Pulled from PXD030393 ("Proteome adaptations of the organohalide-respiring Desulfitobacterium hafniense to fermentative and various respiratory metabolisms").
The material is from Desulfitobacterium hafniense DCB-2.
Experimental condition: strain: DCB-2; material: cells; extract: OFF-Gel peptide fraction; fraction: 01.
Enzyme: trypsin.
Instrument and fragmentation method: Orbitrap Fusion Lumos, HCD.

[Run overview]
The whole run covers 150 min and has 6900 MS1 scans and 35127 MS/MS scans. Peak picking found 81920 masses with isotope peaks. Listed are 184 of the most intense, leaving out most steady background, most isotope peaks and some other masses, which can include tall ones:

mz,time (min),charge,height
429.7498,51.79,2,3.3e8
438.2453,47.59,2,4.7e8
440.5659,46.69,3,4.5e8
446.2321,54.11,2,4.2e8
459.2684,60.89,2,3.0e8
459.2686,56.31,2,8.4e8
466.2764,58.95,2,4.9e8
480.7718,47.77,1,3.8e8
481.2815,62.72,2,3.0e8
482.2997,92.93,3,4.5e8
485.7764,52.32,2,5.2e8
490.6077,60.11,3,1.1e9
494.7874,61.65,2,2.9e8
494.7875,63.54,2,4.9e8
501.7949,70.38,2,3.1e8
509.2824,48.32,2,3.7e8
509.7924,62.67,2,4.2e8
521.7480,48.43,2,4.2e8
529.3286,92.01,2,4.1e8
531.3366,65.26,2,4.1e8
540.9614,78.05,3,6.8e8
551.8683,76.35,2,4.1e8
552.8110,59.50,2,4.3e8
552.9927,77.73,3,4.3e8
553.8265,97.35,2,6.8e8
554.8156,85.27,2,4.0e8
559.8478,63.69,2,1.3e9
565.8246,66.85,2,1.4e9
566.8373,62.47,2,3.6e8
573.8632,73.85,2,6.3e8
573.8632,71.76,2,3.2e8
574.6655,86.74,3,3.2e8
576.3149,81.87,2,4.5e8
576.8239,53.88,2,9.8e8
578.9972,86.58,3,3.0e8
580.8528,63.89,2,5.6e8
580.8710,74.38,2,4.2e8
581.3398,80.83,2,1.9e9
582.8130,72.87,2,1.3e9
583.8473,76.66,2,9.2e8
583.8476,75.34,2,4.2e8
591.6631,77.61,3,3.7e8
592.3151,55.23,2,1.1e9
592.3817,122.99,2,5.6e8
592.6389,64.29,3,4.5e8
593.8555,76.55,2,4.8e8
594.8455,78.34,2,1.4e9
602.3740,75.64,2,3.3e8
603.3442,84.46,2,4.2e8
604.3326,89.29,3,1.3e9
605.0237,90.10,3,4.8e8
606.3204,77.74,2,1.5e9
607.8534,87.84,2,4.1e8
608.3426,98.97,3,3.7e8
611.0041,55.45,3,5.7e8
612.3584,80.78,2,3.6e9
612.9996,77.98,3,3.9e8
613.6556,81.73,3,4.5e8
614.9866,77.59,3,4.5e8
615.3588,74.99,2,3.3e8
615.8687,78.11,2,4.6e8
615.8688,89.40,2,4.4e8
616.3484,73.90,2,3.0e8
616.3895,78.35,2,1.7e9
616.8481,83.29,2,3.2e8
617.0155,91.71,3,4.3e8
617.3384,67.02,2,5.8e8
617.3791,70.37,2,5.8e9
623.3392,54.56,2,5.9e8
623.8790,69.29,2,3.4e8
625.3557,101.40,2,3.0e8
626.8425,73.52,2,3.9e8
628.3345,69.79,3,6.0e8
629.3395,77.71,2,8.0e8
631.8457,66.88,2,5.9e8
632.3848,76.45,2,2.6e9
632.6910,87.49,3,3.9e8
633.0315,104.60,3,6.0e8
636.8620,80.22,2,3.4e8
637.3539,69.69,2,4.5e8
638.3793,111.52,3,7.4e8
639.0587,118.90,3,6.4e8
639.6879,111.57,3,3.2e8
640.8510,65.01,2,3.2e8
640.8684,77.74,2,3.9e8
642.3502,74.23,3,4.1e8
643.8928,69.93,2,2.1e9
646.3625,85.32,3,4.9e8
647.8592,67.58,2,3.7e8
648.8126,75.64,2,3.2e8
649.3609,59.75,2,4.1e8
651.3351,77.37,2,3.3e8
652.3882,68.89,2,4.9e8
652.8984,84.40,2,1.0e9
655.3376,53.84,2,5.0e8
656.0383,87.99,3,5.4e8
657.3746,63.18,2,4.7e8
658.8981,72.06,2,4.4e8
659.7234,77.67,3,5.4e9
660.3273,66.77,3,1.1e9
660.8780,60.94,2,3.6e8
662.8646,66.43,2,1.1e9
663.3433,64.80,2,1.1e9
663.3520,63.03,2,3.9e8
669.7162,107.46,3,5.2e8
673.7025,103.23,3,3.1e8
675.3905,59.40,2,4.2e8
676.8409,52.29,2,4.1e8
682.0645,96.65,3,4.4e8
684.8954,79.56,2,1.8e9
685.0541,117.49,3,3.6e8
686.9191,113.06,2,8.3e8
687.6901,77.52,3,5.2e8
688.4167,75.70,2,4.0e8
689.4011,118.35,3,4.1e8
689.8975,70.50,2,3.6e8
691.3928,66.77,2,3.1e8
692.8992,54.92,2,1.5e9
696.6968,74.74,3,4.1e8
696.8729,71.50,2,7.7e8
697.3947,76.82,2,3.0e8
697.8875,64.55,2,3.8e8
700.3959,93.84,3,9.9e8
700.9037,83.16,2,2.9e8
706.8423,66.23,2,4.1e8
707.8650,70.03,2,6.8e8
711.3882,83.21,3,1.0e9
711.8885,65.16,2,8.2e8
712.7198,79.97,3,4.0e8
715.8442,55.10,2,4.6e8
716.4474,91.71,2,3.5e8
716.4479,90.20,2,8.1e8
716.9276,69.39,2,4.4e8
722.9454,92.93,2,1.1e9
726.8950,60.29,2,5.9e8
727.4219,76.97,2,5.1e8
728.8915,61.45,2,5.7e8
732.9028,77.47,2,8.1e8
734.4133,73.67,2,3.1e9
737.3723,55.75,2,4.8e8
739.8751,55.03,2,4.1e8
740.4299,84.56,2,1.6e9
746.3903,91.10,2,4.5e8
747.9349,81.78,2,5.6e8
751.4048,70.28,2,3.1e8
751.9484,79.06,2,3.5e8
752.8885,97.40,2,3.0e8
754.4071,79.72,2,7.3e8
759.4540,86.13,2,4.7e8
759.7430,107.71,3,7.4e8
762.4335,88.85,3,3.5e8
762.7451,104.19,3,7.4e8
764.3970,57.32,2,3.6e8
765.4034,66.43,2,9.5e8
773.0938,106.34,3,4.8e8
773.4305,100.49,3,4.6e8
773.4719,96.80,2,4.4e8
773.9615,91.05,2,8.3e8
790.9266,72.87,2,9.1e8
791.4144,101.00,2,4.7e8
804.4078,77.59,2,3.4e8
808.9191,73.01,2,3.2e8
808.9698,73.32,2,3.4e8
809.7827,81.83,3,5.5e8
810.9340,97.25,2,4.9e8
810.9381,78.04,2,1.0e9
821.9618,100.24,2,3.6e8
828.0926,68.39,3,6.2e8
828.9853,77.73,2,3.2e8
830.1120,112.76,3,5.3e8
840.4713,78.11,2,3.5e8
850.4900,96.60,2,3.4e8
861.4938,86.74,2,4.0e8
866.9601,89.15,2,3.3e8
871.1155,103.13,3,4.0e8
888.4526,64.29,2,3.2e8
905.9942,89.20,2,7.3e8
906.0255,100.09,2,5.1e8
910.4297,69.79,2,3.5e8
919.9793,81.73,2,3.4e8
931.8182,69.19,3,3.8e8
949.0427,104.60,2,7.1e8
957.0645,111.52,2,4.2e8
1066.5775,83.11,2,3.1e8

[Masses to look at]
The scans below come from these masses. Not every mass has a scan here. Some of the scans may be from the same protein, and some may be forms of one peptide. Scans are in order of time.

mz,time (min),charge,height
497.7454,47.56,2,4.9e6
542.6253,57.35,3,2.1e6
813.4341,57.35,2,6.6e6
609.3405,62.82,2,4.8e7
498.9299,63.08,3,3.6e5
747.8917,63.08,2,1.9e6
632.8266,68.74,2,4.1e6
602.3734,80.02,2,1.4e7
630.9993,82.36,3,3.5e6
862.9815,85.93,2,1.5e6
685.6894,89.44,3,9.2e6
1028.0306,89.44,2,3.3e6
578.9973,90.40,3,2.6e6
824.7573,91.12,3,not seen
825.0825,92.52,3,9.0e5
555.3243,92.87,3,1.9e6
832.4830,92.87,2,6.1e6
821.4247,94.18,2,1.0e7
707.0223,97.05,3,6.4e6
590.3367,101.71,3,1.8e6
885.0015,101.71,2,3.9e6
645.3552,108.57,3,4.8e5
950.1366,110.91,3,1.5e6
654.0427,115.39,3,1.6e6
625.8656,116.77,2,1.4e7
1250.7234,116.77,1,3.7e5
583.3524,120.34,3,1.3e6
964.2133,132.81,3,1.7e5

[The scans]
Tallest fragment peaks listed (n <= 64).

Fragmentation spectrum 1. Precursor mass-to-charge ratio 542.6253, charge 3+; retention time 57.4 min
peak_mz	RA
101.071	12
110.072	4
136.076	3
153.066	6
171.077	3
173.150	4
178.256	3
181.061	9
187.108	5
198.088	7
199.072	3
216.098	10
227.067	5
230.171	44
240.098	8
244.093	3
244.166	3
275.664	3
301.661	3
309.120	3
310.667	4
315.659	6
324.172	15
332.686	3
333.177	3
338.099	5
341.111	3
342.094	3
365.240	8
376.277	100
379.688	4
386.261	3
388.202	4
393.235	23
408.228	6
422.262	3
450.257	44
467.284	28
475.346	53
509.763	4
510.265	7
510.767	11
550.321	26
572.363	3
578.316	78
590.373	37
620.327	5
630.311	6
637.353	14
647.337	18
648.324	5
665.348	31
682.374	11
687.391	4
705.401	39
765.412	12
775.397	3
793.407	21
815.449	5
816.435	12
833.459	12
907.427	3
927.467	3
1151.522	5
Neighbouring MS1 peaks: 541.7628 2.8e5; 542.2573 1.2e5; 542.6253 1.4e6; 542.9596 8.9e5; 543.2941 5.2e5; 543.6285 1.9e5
Call: [TMT6plex]-YGQSQQDDVK[TMT6plex]
Reliability: 99%
From: Uncharacterized protein (Dhaf_4157, B8FTS3)
Interpreted peaks: Q immonium 101.071, Y immonium 136.076, int. QS-18 198.088, int. QS 216.098, tag ion 230.171, int. QD 244.093, a1 365.240, y1 376.277, b1 393.235, y5-18^2 408.228, a2 422.262, b2 450.257, y2 475.346, a3 550.321, y3-18 572.363, b3 578.316, y3 590.373, a4 637.353, b4-18 647.337, b4-17 648.324, b4 665.348, y4-18 687.391, y4 705.401, a5 765.412, b5-18 775.397, b5 793.407, y5-18 815.449, y5-17 816.435, y5 833.459, b8 1151.522

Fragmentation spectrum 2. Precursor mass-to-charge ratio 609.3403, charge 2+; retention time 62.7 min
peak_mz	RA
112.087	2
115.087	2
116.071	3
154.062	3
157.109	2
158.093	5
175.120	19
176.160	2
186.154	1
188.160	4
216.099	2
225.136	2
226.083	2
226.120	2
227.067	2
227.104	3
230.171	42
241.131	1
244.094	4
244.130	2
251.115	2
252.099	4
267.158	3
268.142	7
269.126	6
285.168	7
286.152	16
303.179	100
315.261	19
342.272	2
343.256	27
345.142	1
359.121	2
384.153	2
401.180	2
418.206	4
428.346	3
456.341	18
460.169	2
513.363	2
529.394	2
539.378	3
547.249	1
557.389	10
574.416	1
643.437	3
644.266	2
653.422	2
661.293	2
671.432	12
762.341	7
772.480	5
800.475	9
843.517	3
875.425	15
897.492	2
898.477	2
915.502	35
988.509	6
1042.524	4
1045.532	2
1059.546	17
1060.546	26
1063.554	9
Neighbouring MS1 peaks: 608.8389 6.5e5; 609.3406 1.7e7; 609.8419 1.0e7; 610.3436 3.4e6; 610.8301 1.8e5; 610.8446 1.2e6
Call: [TMT6plex]-ILTNEDQR
Reliability: 99%
From: Phospho-2-dehydro-3-deoxyheptonate aldolase (Dhaf_2517, B8FUD1)
Interpreted peaks: R-17 immonium 112.087, y1-18 157.109, y1-17 158.093, y1 175.120, int. TN 216.099, int. NE-18 226.083, tag ion 230.171, int. NE 244.094, y2-18 285.168, y2-17 286.152, y2 303.179, a1 315.261, b1 343.256, int. TNE 345.142, int. NED 359.121, y3-17 401.180, y3 418.206, a2 428.346, b2 456.341, int. TNED 460.169, a3 529.394, b3-18 539.378, y4 547.249, b3 557.389, a4 643.437, y5-17 644.266, b4-18 653.422, y5 661.293, b4 671.432, y6 762.341, a5 772.480, b5 800.475, y7 875.425, b6-18 897.492, b6-17 898.477, b6 915.502

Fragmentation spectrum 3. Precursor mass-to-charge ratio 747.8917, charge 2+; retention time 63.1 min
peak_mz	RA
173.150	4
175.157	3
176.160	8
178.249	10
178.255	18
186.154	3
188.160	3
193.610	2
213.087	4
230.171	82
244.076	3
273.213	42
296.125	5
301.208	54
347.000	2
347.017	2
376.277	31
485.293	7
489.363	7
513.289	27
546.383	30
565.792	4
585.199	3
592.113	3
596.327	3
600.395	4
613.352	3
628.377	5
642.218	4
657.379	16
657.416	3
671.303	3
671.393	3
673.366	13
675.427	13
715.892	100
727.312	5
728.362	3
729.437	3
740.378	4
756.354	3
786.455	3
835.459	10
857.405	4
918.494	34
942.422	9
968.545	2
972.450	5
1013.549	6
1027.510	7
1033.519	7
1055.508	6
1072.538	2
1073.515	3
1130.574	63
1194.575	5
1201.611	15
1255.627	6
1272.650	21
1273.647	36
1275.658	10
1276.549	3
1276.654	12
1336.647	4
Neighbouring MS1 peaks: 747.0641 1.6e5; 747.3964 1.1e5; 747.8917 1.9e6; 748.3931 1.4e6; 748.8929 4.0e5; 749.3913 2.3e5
Call: [TMT6plex]-APDM[Oxidation]C[Carbamidomethyl]EGIK[TMT6plex]
Reliability: 99%
From: Phospho-2-dehydro-3-deoxyheptonate aldolase (Dhaf_2517, B8FUD1)
Interpreted peaks: tag ion 230.171, a1 273.213, b1 301.208, y1 376.277, a3 485.293, y2 489.363, b3 513.289, y3 546.383, b4-64 596.327, y4-18 657.416, y4 675.427, precursor-64^2 715.892, b5-64 756.354, y5 835.459, y6-64 918.494, b7-64 942.422, y7-64 1033.519, b8-64 1055.508, y8-64 1130.574, y8 1194.575

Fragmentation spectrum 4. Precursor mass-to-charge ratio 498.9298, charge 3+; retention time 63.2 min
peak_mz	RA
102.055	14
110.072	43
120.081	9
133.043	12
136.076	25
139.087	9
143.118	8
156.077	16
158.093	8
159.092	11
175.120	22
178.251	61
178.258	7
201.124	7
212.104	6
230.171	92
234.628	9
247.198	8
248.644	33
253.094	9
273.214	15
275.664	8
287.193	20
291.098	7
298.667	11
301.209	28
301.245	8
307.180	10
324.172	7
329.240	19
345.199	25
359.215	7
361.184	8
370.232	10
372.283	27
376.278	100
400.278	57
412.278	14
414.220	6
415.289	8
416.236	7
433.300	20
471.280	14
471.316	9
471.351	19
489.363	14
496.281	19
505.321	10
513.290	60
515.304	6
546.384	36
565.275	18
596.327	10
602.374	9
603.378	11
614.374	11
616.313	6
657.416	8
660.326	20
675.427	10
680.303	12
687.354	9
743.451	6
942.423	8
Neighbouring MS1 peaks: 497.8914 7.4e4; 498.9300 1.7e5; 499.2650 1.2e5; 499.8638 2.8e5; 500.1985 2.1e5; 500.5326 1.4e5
The same neutral mass as scan 3, at another charge and at about the same time. Recurring here: scan 3's b1, b3, y1, y2, y3 and y4.
Call: [TMT6plex]-APDM[Oxidation]C[Carbamidomethyl]EGIK[TMT6plex]
Reliability: 99%
From: Phospho-2-dehydro-3-deoxyheptonate aldolase (Dhaf_2517, B8FUD1)
Interpreted peaks: E immonium 102.055, C(cam) immonium 133.043, tag ion 230.171, a1 273.214, b1 301.209, y1 376.278, y2-18 471.351, y2 489.363, b3 513.290, y3 546.384, b4-64 596.327, y4-18 657.416, b4 660.326, y4 675.427, b7-64 942.423

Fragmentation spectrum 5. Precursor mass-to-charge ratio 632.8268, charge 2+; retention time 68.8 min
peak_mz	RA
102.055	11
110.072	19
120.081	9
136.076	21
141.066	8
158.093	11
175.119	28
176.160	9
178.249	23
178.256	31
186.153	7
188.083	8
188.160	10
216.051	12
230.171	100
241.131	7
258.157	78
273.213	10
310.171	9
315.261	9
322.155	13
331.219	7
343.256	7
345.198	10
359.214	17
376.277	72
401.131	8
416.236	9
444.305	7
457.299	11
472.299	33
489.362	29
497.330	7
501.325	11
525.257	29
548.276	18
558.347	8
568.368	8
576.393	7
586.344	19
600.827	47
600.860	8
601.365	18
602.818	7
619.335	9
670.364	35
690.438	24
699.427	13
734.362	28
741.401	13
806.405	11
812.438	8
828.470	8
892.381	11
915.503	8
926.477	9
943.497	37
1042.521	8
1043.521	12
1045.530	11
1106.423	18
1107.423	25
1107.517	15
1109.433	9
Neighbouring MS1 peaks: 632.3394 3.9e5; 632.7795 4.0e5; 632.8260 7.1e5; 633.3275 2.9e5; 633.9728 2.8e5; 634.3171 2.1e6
Call: [TMT6plex]-INELEDM[Oxidation]R
Reliability: 95%
From: DNA 3'-5' helicase (Dhaf_0673, B8FVV2)
Interpreted peaks: E immonium 102.055, y1-17 158.093, y1 175.119, tag ion 230.171, y2-64 258.157, a1 315.261, y2 322.155, b1 343.256, b2 457.299, a3 558.347, b3 586.344, precursor-64^2 600.827, b4 699.427, b5 828.470, a6 915.503, b6-17 926.477, b6 943.497

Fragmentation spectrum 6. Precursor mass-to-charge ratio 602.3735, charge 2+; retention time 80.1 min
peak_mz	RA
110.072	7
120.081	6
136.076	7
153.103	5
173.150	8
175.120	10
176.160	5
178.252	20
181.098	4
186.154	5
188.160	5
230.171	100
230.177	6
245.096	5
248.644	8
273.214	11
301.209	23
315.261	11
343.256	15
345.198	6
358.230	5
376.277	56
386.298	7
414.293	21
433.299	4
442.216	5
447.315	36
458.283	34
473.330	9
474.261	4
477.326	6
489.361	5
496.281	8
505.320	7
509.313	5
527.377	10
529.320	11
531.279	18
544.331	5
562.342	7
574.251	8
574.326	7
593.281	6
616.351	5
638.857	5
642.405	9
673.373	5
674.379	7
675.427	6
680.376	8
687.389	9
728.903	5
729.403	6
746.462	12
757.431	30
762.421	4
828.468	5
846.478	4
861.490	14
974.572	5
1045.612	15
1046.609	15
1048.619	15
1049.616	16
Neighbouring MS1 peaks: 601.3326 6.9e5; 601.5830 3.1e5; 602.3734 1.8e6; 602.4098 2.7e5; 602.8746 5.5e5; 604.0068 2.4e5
Call: [TMT6plex]-IDALDAK[TMT6plex]
Reliability: 99%
From: Uncharacterized protein (Dhaf_4157, B8FTS3)
Interpreted peaks: tag ion 230.171, a1 315.261, b1 343.256, y1 376.277, y2 447.315, b2 458.283, b3 529.320, y3-18 544.331, y3 562.342, b4 642.405, y4 675.427, y5 746.462, b5 757.431, b6 828.468, y6 861.490

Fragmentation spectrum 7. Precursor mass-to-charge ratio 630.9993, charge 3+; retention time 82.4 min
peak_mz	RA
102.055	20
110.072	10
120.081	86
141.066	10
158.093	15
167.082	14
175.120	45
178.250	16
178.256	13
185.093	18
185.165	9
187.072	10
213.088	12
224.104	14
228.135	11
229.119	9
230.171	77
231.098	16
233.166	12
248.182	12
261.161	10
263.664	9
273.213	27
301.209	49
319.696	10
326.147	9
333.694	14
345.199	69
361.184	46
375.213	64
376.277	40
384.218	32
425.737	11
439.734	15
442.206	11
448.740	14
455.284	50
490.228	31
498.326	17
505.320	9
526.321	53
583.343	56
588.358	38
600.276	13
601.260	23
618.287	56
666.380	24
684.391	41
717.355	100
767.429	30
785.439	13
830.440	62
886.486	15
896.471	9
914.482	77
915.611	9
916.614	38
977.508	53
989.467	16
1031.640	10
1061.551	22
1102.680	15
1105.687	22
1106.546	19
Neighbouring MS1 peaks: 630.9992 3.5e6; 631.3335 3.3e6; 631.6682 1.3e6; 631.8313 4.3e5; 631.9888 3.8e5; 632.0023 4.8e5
Call: [TMT6plex]-APGAGTTEFLVQEGER
Reliability: 99%
From: RND related barrel-sandwich hybrid domain-containing protein (Dhaf_4048, B8FT42)
Interpreted peaks: E immonium 102.055, F immonium 120.081, y1-17 158.093, y1 175.120, int. EG 187.072, int. TE-18 213.088, int. VQ 228.135, tag ion 230.171, int. TE 231.098, int. FL-28 233.166, int. FL 261.161, a1 273.213, b1 301.209, y3 361.184, b3 455.284, y4 490.228, a4 498.326, b4 526.321, b5 583.343, y5-18 600.276, y5-17 601.260, y5 618.287, b6-18 666.380, b6 684.391, y6 717.355, b7-18 767.429, b7 785.439, y7 830.440, a8 886.486, b8-18 896.471, b8 914.482, y8 977.508, b9 1061.551, y9 1106.546

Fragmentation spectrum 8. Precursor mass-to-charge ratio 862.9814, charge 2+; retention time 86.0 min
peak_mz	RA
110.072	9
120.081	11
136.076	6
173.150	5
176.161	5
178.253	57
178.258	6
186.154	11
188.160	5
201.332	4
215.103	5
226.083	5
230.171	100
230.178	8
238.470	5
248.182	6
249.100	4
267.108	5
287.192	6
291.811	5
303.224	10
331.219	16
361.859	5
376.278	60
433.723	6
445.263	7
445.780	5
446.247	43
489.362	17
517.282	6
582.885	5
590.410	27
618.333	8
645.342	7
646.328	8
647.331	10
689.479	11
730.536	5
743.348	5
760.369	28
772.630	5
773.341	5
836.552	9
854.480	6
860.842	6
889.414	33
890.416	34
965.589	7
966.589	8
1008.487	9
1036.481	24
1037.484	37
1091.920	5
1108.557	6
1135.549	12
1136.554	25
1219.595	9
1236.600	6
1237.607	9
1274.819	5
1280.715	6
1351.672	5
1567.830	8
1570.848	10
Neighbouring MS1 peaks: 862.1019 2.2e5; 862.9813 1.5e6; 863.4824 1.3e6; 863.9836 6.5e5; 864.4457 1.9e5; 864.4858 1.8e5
Call: [TMT6plex]-SEADQFVELTK[TMT6plex]
Reliability: 30%
Competing matches: [TMT6plex]-SEADQFEVLTK[TMT6plex] - 15%; [TMT6plex]-SEADQFVETLK[TMT6plex] - 5%
Two adjacent residues could be the other way round.
From: Uncharacterized protein (Dhaf_2508, B8FUC2), if the peptide is right
Interpreted peaks, assuming the first: F immonium 120.081, tag ion 230.171, y1 376.278, b2 446.247, b3 517.282, y3 590.410, b5-17 743.348, b5 760.369, b6-17 890.416, y6 965.589, y6+i 966.589, b8 1135.549

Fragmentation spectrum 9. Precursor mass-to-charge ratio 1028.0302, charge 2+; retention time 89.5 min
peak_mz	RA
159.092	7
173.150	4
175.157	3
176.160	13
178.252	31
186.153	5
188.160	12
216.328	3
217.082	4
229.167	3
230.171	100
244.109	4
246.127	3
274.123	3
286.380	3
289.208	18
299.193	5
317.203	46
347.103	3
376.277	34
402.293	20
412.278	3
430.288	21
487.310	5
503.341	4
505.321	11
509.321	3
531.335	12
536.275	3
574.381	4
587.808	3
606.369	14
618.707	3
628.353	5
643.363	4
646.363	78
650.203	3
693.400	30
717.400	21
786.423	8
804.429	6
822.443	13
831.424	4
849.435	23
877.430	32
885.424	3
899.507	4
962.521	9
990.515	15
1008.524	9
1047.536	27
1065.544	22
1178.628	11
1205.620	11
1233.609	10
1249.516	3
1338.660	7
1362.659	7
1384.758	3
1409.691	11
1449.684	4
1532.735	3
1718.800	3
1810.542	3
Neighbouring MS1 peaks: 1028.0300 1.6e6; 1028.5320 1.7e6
Call: [TMT6plex]-SITDAC[Carbamidomethyl]LGWESTEK[TMT6plex]
Reliability: 99%
From: Phospho-2-dehydro-3-deoxyheptonate aldolase (Dhaf_2517, B8FUD1)
Interpreted peaks: W immonium 159.092, int. TD 217.082, tag ion 230.171, int. GW 244.109, int. C[Carbamidomethyl]L-28 246.127, int. C[Carbamidomethyl]L 274.123, a1 289.208, b1 317.203, int. DAC[Carbamidomethyl] 347.103, y1 376.277, a2 402.293, b2-18 412.278, b2 430.288, y2-18 487.310, a3 503.341, y2 505.321, b3 531.335, y3 606.369, b4-18 628.353, b4 646.363, y4 693.400, b5 717.400, y5-18 804.429, y5 822.443, a6 849.435, b6 877.430, a7 962.521, b7 990.515, y6 1008.524, b8 1047.536, y7 1065.544, y8 1178.628, a9 1205.620, b9 1233.609, y9 1338.660, b10 1362.659, y10 1409.691, b11 1449.684, b12-18 1532.735

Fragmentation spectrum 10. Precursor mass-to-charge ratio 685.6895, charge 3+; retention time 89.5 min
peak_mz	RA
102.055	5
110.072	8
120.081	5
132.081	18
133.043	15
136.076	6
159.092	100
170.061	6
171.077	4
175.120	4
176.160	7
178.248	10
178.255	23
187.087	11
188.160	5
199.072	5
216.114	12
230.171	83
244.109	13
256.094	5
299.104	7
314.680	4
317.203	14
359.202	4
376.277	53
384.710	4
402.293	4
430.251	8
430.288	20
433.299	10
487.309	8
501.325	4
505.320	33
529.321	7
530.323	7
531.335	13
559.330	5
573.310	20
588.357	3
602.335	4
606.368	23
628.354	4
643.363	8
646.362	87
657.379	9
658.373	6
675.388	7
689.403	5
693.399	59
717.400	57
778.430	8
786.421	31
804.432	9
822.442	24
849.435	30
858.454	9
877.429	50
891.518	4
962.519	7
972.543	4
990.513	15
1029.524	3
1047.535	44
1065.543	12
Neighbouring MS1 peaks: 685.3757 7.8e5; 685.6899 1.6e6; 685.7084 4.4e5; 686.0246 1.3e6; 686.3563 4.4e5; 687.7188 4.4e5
The same neutral mass as scan 9, at another charge and at about the same time. Recurring here: that scan's b7, b8, y1, y2, y3, y4, y5 and y7.
Call: [TMT6plex]-SITDAC[Carbamidomethyl]LGWESTEK[TMT6plex]
Reliability: 99%
From: Phospho-2-dehydro-3-deoxyheptonate aldolase (Dhaf_2517, B8FUD1)
Interpreted peaks: E immonium 102.055, C(cam) immonium 133.043, W immonium 159.092, int. GW-28 216.114, tag ion 230.171, int. GW 244.109, b1 317.203, y1 376.277, a2 402.293, b2 430.288, y2-18 487.309, y2 505.320, b3 531.335, y3-18 588.357, y3 606.368, b4-18 628.354, b4 646.362, y4-18 675.388, a5 689.403, y4 693.399, b5 717.400, y5-18 804.432, y5 822.442, a6 849.435, b6 877.429, a7 962.519, b7 990.513, b8-18 1029.524, b8 1047.535, y7 1065.543

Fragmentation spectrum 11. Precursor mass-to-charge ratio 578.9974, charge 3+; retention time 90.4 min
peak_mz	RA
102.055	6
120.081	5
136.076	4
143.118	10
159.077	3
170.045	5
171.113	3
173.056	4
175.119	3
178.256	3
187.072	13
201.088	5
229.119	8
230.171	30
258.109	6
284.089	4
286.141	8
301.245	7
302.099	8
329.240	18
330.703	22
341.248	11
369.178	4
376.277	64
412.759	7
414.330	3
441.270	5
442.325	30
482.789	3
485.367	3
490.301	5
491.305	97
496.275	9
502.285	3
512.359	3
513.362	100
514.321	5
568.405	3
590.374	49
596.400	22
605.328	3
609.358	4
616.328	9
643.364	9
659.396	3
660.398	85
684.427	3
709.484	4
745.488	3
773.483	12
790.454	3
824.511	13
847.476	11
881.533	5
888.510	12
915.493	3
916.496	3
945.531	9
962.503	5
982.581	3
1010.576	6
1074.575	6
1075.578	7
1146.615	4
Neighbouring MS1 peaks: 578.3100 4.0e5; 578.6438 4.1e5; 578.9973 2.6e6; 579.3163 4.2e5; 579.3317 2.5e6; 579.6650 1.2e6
Call: [TMT6plex]-VLAM[Oxidation]IDGEAVDK[TMT6plex]
Reliability: 99%
From: Uroporphyrinogen-III decarboxylase-like protein (Dhaf_1138, B8FZX4)
Interpreted peaks: E immonium 102.055, int. AV-28 143.118, int. GE-28 159.077, int. AV 171.113, int. DG 173.056, int. GE 187.072, int. EA 201.088, int. ID 229.119, tag ion 230.171, int. GEA 258.109, int. DGE-18 284.089, int. IDG 286.141, a1 301.245, int. DGE 302.099, b1 329.240, y1 376.277, a2 414.330, b2 442.325, a3 485.367, y2 491.305, b3 513.362, y3 590.374, b4-64 596.400, b4 660.398, b5-64 709.484, a5 745.488, b5 773.483, y5 790.454, b6-64 824.511, y6 847.476, b7-64 881.533, b6 888.510, b7 945.531, y7 962.503, b8-64 1010.576, b8 1074.575, b8+i 1075.578

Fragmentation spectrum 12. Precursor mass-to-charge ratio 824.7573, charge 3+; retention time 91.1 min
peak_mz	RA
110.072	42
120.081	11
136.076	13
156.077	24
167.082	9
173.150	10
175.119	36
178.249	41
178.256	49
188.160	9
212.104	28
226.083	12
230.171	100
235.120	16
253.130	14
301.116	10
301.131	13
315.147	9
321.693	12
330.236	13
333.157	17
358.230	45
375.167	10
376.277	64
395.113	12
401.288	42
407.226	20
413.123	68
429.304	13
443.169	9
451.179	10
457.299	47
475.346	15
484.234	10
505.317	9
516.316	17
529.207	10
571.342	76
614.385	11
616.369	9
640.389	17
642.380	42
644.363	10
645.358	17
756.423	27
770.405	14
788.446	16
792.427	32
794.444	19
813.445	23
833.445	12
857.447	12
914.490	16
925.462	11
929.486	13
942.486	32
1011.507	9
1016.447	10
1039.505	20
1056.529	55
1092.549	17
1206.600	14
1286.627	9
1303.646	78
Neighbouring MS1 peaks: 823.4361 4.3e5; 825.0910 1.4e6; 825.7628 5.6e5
Call: [TMT6plex]-GAVNANGENIPNYHFEDLIR
Reliability: 99%
From: Phospho-2-dehydro-3-deoxyheptonate aldolase (Dhaf_2517, B8FUD1)
Interpreted peaks: H immonium 110.072, F immonium 120.081, Y immonium 136.076, y1 175.119, int. PN 212.104, tag ion 230.171, int. NGE 301.116, int. YH 301.131, a2 330.236, b2 358.230, int. PNY 375.167, y3 401.288, a3 429.304, b3 457.299, y4 516.316, int. HFED 529.207, b4 571.342, a5 614.385, b5 642.380, y5 645.358, b6 756.423, y6 792.427, b7 813.445, a8 914.490, b8-17 925.462, y7 929.486, b8 942.486, b9-17 1039.505, b9 1056.529, y8 1092.549, y9 1206.600, y10-17 1286.627, y10 1303.646

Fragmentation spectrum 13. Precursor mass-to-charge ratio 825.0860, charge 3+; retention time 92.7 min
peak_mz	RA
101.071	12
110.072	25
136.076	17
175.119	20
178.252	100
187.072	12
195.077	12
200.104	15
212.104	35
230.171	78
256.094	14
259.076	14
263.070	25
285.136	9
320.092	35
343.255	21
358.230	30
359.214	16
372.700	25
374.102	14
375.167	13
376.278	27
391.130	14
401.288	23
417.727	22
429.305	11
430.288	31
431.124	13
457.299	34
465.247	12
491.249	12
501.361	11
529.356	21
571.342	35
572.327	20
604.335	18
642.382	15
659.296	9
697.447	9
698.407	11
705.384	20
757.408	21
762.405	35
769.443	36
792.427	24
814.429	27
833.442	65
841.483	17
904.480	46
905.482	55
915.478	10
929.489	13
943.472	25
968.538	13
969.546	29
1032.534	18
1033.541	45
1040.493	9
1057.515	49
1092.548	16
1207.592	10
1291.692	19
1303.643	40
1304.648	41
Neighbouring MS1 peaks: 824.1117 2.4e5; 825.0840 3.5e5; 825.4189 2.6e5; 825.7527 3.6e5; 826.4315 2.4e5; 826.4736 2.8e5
Against scan 12, the neutral mass is about 0.99 Da heavier. The peaks in common include scan 12's b4, b5, y1, y3, y6, y7, y8 and y10. Shifted by that mass: that scan's b6 to 757.408, b7 to 814.429, b8 to 943.472, b9 to 1057.515.
Call: [TMT6plex]-GAVNAN[Deamidated]GENIPNYHFEDLIR
Reliability: 99%
From: Phospho-2-dehydro-3-deoxyheptonate aldolase (Dhaf_2517, B8FUD1)
Interpreted peaks: H immonium 110.072, Y immonium 136.076, y1 175.119, tag ion 230.171, b2 358.230, int. PNY 375.167, y3 401.288, a3 429.305, b3 457.299, y7^2 465.247, b4 571.342, b5 642.382, int. PNYHF 659.296, b6 757.408, y6 792.427, b7 814.429, a8 915.478, y7 929.489, b8 943.472, b9-17 1040.493, b9 1057.515, y8 1092.548, y10 1303.643, y10+i 1304.648

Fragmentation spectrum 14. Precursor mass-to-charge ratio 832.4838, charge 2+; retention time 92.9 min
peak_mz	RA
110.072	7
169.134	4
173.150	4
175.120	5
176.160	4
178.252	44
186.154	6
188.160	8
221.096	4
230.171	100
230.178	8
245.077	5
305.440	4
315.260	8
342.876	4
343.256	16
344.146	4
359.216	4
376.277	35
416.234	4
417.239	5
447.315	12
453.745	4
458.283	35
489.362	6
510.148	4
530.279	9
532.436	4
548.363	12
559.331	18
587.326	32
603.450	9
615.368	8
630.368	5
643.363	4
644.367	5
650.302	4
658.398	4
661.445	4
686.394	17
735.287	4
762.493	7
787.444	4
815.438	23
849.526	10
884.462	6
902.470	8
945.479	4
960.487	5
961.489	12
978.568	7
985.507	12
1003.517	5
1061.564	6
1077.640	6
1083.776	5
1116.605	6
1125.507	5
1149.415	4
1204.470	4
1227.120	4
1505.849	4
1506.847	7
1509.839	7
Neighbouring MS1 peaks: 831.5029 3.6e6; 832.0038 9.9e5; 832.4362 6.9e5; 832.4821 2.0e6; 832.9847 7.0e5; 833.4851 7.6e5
Call: [TMT6plex]-IDEVESTLTAK[TMT6plex]
Reliability: 99%
From: Uncharacterized protein (Dhaf_4157, B8FTS3)
Interpreted peaks: tag ion 230.171, int. DE 245.077, a1 315.260, b1 343.256, int. DEV 344.146, y1 376.277, y2 447.315, b2 458.283, y3 548.363, a3 559.331, b3 587.326, a4 658.398, y4 661.445, b4 686.394, y5 762.493, a5 787.444, b5 815.438, y6 849.526, b6-18 884.462, b6 902.470, y7 978.568, b7-18 985.507, b7 1003.517, y8 1077.640, b8 1116.605

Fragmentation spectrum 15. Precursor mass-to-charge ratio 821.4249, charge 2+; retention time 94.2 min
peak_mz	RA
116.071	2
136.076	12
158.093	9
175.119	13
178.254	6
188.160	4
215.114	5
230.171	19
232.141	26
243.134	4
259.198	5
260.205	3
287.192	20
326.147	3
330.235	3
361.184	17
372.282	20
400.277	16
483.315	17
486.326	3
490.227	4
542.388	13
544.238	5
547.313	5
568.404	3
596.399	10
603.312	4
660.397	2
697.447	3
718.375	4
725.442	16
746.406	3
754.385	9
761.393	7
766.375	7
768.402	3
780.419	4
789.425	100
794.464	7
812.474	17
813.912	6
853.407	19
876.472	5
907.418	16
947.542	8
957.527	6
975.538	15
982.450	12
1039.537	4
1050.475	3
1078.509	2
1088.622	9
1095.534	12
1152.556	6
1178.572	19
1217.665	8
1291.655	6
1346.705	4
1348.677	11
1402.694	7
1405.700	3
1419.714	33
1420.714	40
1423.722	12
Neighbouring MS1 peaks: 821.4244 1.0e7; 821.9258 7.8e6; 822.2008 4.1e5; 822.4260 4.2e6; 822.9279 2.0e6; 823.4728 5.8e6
Call: [TMT6plex]-GLM[Oxidation]IESYLEEGR
Reliability: 99%
From: Phospho-2-dehydro-3-deoxyheptonate aldolase (Dhaf_2517, B8FUD1)
Interpreted peaks: Y immonium 136.076, y1-17 158.093, y1 175.119, y2-17 215.114, tag ion 230.171, y2 232.141, int. IE 243.134, a1 259.198, b1 287.192, y3 361.184, a2 372.282, b2 400.277, b3-64 483.315, y4 490.227, b3 547.313, b4-64 596.399, y5 603.312, b4 660.397, b5-64 725.442, y6 766.375, precursor-64^2 789.425, b6-64 812.474, y7 853.407, b6 876.472, b7-64 975.538, y8 982.450, b7 1039.537, y9-17 1078.509, b8-64 1088.622, y9 1095.534, y10-64 1178.572, b9-64 1217.665, y11-64 1291.655, b10-64 1346.705

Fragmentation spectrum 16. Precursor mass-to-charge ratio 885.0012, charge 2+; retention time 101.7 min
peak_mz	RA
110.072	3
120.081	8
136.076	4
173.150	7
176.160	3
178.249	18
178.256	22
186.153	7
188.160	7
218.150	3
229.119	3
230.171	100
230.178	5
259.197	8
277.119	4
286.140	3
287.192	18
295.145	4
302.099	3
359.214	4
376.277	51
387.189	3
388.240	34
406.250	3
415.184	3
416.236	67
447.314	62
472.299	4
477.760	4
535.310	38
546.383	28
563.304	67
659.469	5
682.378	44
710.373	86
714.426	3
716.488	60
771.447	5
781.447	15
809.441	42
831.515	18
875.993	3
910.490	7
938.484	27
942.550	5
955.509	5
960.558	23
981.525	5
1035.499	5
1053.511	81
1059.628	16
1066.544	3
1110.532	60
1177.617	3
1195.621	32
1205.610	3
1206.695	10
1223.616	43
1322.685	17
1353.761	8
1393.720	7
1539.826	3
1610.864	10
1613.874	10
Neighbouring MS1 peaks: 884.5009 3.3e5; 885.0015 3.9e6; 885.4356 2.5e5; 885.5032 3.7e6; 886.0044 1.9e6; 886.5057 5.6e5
Call: [TMT6plex]-GEFFVEDGLVAK[TMT6plex]
Reliability: 99%
From: Uroporphyrinogen-III decarboxylase-like protein (Dhaf_1138, B8FZX4)
Interpreted peaks: F immonium 120.081, int. VE 229.119, tag ion 230.171, a1 259.197, int. EF 277.119, int. DGL 286.140, b1 287.192, int. FF 295.145, int. EDG 302.099, y1 376.277, a2 388.240, int. EDGL 415.184, b2 416.236, y2 447.314, a3 535.310, y3 546.383, b3 563.304, y4 659.469, a4 682.378, b4 710.373, y5 716.488, a5 781.447, b5 809.441, y6 831.515, precursor-18^2 875.993, a6 910.490, b6 938.484, y7-18 942.550, y7 960.558, b7-18 1035.499, b7 1053.511, y8 1059.628, b8 1110.532, a9 1195.621, b9-18 1205.610, y9 1206.695, b9 1223.616, b10 1322.685, y10 1353.761, b11 1393.720

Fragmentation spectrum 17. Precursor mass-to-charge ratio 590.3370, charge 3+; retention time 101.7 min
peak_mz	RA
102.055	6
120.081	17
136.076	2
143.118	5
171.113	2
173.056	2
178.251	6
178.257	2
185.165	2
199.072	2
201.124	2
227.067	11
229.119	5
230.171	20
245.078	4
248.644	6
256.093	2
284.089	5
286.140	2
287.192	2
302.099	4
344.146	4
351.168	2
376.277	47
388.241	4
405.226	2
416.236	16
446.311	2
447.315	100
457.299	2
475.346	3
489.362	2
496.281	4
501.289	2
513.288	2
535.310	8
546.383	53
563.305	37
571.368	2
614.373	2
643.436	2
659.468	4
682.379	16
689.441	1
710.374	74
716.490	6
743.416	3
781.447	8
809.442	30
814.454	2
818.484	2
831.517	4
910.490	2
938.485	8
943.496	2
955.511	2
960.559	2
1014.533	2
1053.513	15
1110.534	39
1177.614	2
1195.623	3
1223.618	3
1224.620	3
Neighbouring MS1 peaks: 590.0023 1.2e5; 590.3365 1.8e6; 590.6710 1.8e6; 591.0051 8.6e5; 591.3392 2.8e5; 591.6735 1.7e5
The same neutral mass as scan 16, at another charge and at about the same time. The peaks in common include scan 16's b9, y1, y2, y3, y4, y5, y6 and y7.
Call: [TMT6plex]-GEFFVEDGLVAK[TMT6plex]
Reliability: 99%
From: Uroporphyrinogen-III decarboxylase-like protein (Dhaf_1138, B8FZX4)
Interpreted peaks: E immonium 102.055, F immonium 120.081, int. GL-28 143.118, int. GL 171.113, int. DG 173.056, int. VE-28 201.124, int. ED-18 227.067, int. VE 229.119, tag ion 230.171, int. ED 245.078, int. EDG-18 284.089, int. DGL 286.140, b1 287.192, int. EDG 302.099, int. VED 344.146, y1 376.277, a2 388.241, b2 416.236, y2 447.315, a3 535.310, y3 546.383, b3 563.305, y4 659.468, a4 682.379, b4 710.374, y5 716.490, a5 781.447, b5 809.442, y6 831.517, a6 910.490, b6 938.485, y7 960.559, b7 1053.513, b8 1110.534, a9 1195.623, b9 1223.618, b9+i 1224.620

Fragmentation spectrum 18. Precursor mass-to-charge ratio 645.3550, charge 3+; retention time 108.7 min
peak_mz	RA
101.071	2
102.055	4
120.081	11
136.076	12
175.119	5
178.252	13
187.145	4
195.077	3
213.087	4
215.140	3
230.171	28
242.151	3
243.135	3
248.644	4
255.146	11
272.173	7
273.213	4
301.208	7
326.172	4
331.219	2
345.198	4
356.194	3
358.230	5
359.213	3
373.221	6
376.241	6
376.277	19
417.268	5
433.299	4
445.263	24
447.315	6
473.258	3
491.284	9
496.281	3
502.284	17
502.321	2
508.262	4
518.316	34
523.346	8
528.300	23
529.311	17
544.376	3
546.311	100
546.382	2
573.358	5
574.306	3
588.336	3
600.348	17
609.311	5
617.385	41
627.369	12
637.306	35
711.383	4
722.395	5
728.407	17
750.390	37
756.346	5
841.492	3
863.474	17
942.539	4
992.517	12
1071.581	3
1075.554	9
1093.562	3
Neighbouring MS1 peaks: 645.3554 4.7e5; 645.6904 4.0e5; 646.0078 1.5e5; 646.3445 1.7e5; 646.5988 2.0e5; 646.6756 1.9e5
Call: [TMT6plex]-DYEILETLQAGVTPR
Reliability: 99%
From: 40-residue YVTN family beta-propeller repeat protein (Dhaf_3472, B8FQ29)
Interpreted peaks: Q immonium 101.071, E immonium 102.055, Y immonium 136.076, y1 175.119, tag ion 230.171, y2-17 255.146, y2 272.173, b1 345.198, y3-17 356.194, y3 373.221, b2 508.262, y5 529.311, y6 600.348, a3 609.311, b3 637.306, y7-17 711.383, a4 722.395, y7 728.407, b4 750.390, y8 841.492, b5 863.474, y9 942.539, b6 992.517, y10 1071.581, b7-18 1075.554, b7 1093.562

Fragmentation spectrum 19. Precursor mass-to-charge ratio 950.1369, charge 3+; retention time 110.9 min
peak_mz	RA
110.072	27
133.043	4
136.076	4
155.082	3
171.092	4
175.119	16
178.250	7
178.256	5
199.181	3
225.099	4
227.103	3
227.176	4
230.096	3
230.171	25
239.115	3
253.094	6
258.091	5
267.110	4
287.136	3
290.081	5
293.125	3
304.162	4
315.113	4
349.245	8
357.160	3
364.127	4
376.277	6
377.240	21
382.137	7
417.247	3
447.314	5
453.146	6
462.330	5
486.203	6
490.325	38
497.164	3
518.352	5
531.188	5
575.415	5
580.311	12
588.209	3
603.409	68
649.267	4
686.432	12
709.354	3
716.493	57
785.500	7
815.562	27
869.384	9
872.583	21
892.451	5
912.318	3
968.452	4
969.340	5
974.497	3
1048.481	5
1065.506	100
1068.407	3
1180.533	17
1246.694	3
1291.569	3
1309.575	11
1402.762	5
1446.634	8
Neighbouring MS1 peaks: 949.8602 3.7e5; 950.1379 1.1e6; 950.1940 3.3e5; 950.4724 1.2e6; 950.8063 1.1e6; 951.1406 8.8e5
Call: [TMT6plex]-FLLIVGPC[Carbamidomethyl]SADHEDPVC[Carbamidomethyl]EYIER
Reliability: 99%
From: Phospho-2-dehydro-3-deoxyheptonate aldolase (Dhaf_2517, B8FUD1)
Interpreted peaks: H immonium 110.072, C(cam) immonium 133.043, Y immonium 136.076, int. GP 155.082, y1 175.119, int. LL-28 199.181, int. DH-28 225.099, int. LL 227.176, int. PC[Carbamidomethyl]-28 230.096, tag ion 230.171, int. HE-28 239.115, int. DH 253.094, int. PC[Carbamidomethyl] 258.091, int. HE 267.110, y2-17 287.136, int. C[Carbamidomethyl]E 290.081, y2 304.162, int. GPC[Carbamidomethyl] 315.113, a1 349.245, int. PVC[Carbamidomethyl] 357.160, int. DHE-18 364.127, b1 377.240, int. DHE 382.137, y3 417.247, int. C[Carbamidomethyl]EY 453.146, a2 462.330, int. PVC[Carbamidomethyl]E 486.203, b2 490.325, int. DHED 497.164, int. PC[Carbamidomethyl]SAD 531.188, a3 575.415, y4 580.311, b3 603.409, int. PVC[Carbamidomethyl]EY 649.267, y5 709.354, b4 716.493, b5 815.562, y6 869.384, b6 872.583, b14^2 892.451, y7 968.452, y8-17 1048.481, y8 1065.506, y9 1180.533, y10-18 1291.569, y10 1309.575, b11 1402.762, y11 1446.634

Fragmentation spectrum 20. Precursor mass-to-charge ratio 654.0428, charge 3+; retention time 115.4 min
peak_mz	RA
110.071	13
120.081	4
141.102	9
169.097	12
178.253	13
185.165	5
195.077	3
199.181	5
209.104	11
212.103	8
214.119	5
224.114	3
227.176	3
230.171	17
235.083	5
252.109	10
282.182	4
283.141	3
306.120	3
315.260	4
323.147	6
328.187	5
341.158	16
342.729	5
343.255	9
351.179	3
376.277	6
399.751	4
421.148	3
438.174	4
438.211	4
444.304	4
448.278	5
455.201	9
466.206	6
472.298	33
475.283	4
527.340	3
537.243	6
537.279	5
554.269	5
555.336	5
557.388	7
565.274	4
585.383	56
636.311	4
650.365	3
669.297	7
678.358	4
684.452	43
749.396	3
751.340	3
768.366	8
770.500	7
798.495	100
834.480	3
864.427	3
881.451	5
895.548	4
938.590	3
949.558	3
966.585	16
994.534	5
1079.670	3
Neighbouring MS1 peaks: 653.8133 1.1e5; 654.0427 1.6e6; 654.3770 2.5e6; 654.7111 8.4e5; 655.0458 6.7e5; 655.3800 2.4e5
Call: [TMT6plex]-LELVNPAIIVDVNHAN
Reliability: 99%
From: Phospho-2-dehydro-3-deoxyheptonate aldolase (Dhaf_2517, B8FUD1)
Interpreted peaks: H immonium 110.071, int. PA-28 141.102, int. PA 169.097, int. II-28 199.181, int. HA 209.104, int. NP 212.103, int. VN 214.119, int. NH-28 224.114, int. II 227.176, tag ion 230.171, int. NH 252.109, int. PAI 282.182, int. NPA 283.141, a1 315.260, y3-18 323.147, int. IVD 328.187, y3 341.158, b1 343.255, int. VNH 351.179, y4-17 438.174, a2 444.304, y4 455.201, int. DVNH 466.206, b2 472.298, y5-17 537.243, y5 554.269, a3 557.388, b3 585.383, y6 669.297, b4 684.452, y7-17 751.340, y7 768.366, a5 770.500, b5 798.495, y8-17 864.427, y8 881.451, b6 895.548, a7 938.590, b7-17 949.558, b7 966.585, y9 994.534, b8 1079.670

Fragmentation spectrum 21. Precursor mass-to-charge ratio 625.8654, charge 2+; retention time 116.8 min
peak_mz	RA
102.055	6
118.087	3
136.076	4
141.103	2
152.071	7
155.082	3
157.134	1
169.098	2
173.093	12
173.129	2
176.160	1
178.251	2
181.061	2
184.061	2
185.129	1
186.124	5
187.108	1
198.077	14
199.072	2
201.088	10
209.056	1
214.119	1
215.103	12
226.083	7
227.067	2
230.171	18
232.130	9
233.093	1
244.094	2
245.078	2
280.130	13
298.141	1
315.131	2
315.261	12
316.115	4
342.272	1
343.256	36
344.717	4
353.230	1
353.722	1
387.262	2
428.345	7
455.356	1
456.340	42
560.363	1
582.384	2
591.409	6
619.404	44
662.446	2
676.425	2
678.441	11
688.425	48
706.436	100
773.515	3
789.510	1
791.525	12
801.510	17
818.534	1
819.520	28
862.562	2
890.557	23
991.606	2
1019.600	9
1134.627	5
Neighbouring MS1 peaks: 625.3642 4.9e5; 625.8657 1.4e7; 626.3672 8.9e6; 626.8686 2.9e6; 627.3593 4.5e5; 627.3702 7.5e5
Call: [TMT6plex]-LIYSIAENV
Reliability: 99%
From: Phospho-2-dehydro-3-deoxyheptonate aldolase (Dhaf_2517, B8FUD1)
Interpreted peaks: E immonium 102.055, y1 118.087, Y immonium 136.076, int. IA-28 157.134, int. AE-28 173.093, int. IA 185.129, int. AE 201.088, y2-18 214.119, y2-17 215.103, int. EN-18 226.083, tag ion 230.171, y2 232.130, int. EN 244.094, int. AEN 315.131, a1 315.261, b1 343.256, a2 428.345, b2 456.340, a3 591.409, b3 619.404, a4 678.441, b4-18 688.425, b4 706.436, a5 791.525, b5-18 801.510, b5 819.520, a6 862.562, b6 890.557, a7 991.606, b7 1019.600

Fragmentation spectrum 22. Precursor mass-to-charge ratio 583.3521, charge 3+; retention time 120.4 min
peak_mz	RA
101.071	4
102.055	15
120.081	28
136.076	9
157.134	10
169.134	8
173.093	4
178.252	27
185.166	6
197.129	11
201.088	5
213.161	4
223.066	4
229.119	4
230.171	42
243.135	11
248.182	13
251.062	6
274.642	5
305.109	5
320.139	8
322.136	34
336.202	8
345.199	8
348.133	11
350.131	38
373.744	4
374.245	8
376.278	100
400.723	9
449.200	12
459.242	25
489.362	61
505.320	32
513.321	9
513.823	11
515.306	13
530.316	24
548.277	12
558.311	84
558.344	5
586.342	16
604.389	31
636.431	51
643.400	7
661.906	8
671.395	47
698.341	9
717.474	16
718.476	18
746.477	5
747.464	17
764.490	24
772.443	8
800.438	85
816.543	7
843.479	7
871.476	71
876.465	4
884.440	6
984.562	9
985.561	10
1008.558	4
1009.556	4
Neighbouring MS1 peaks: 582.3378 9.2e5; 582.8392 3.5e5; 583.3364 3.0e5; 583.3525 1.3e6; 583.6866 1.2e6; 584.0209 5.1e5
Call: [TMT6plex]-DNVLEAIQFLK[TMT6plex]
Reliability: 99%
From: DNA 3'-5' helicase (Dhaf_0673, B8FVV2)
Interpreted peaks: Q immonium 101.071, E immonium 102.055, F immonium 120.081, int. EA-28 173.093, int. VL-28 185.166, int. EA 201.088, int. VL 213.161, tag ion 230.171, int. LE 243.135, b1 345.199, y1 376.278, b2 459.242, y2 489.362, a3 530.316, b3 558.311, y3 636.431, a4 643.400, b4 671.395, y4-18 746.477, y4-17 747.464, y4 764.490, a5 772.443, b5 800.438, a6 843.479, b6 871.476, b7 984.562, b7+i 985.561

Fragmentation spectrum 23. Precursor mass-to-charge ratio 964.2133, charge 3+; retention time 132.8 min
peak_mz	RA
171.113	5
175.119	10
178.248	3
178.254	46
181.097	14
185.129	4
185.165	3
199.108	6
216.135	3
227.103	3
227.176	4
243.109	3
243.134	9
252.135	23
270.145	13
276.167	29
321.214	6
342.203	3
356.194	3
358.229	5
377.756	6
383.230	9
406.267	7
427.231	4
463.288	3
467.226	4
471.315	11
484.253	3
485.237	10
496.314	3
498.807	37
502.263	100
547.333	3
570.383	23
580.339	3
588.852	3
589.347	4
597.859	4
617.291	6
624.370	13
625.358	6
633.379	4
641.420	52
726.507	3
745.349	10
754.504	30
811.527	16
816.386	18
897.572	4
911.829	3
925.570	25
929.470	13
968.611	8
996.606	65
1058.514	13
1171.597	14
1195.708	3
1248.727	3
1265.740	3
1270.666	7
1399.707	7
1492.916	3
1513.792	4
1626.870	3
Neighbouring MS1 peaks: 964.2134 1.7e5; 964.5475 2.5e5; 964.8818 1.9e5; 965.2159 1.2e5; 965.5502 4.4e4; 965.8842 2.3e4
Call: unidentified

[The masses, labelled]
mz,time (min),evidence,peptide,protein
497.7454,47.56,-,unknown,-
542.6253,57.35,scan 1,[TMT6plex]-YGQSQQDDVK[TMT6plex],Uncharacterized protein (B8FTS3)
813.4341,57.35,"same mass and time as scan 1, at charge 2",[TMT6plex]-YGQSQQDDVK[TMT6plex],Uncharacterized protein (B8FTS3)
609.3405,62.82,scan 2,[TMT6plex]-ILTNEDQR,Phospho-2-dehydro-3-deoxyheptonate aldolase (B8FUD1)
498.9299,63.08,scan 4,[TMT6plex]-APDM[Oxidation]C[Carbamidomethyl]EGIK[TMT6plex],Phospho-2-dehydro-3-deoxyheptonate aldolase (B8FUD1)
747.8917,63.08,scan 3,[TMT6plex]-APDM[Oxidation]C[Carbamidomethyl]EGIK[TMT6plex],Phospho-2-dehydro-3-deoxyheptonate aldolase (B8FUD1)
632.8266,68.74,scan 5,[TMT6plex]-INELEDM[Oxidation]R,DNA 3'-5' helicase (B8FVV2)
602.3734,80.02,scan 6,[TMT6plex]-IDALDAK[TMT6plex],Uncharacterized protein (B8FTS3)
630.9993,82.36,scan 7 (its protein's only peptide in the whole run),[TMT6plex]-APGAGTTEFLVQEGER,RND related barrel-sandwich hybrid domain-containing protein (B8FT42) (rests on one peptide)
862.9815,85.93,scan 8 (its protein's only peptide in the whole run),[TMT6plex]-SEADQFVELTK[TMT6plex] (only a guess),"Uncharacterized protein (B8FUC2), if the peptide is right (rests on one peptide)"
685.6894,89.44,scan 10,[TMT6plex]-SITDAC[Carbamidomethyl]LGWESTEK[TMT6plex],Phospho-2-dehydro-3-deoxyheptonate aldolase (B8FUD1)
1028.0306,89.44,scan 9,[TMT6plex]-SITDAC[Carbamidomethyl]LGWESTEK[TMT6plex],Phospho-2-dehydro-3-deoxyheptonate aldolase (B8FUD1)
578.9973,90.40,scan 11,[TMT6plex]-VLAM[Oxidation]IDGEAVDK[TMT6plex],Uroporphyrinogen-III decarboxylase-like protein (B8FZX4)
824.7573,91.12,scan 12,[TMT6plex]-GAVNANGENIPNYHFEDLIR,Phospho-2-dehydro-3-deoxyheptonate aldolase (B8FUD1)
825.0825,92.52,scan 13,[TMT6plex]-GAVNAN[Deamidated]GENIPNYHFEDLIR,Phospho-2-dehydro-3-deoxyheptonate aldolase (B8FUD1)
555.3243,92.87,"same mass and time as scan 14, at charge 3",[TMT6plex]-IDEVESTLTAK[TMT6plex],Uncharacterized protein (B8FTS3)
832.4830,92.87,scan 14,[TMT6plex]-IDEVESTLTAK[TMT6plex],Uncharacterized protein (B8FTS3)
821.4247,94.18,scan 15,[TMT6plex]-GLM[Oxidation]IESYLEEGR,Phospho-2-dehydro-3-deoxyheptonate aldolase (B8FUD1)
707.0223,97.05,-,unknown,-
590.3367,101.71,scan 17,[TMT6plex]-GEFFVEDGLVAK[TMT6plex],Uroporphyrinogen-III decarboxylase-like protein (B8FZX4)
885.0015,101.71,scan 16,[TMT6plex]-GEFFVEDGLVAK[TMT6plex],Uroporphyrinogen-III decarboxylase-like protein (B8FZX4)
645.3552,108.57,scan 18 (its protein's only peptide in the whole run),[TMT6plex]-DYEILETLQAGVTPR,40-residue YVTN family beta-propeller repeat protein (B8FQ29) (rests on one peptide)
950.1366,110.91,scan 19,[TMT6plex]-FLLIVGPC[Carbamidomethyl]SADHEDPVC[Carbamidomethyl]EYIER,Phospho-2-dehydro-3-deoxyheptonate aldolase (B8FUD1)
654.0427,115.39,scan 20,[TMT6plex]-LELVNPAIIVDVNHAN,Phospho-2-dehydro-3-deoxyheptonate aldolase (B8FUD1)
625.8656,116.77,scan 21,[TMT6plex]-LIYSIAENV,Phospho-2-dehydro-3-deoxyheptonate aldolase (B8FUD1)
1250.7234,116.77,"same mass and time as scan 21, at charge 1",[TMT6plex]-LIYSIAENV,Phospho-2-dehydro-3-deoxyheptonate aldolase (B8FUD1)
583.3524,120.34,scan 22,[TMT6plex]-DNVLEAIQFLK[TMT6plex],DNA 3'-5' helicase (B8FVV2)
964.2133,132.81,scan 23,unknown,-

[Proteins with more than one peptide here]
- Scans 1, 6 and 14: 3 peptides of Uncharacterized protein (Dhaf_4157, B8FTS3). These scans cover residues 126-143 and 147-156 of its 201 residues.
- Scans 2, 3, 4, 9, 10, 12, 13, 15, 19, 20 and 21: 8 peptides of Phospho-2-dehydro-3-deoxyheptonate aldolase (Dhaf_2517, B8FUD1). These scans cover residues 39-68, 110-118, 225-244, 252-267, 298-309 and 320-342 of its 342 residues.
- Scans 5 and 22: 2 peptides of DNA 3'-5' helicase (Dhaf_0673, B8FVV2). These scans cover residues 441-448 and 492-502 of its 695 residues.
- Scans 11, 16 and 17: 2 peptides of Uroporphyrinogen-III decarboxylase-like protein (Dhaf_1138, B8FZX4). These scans cover residues 7-18 and 22-33 of its 301 residues.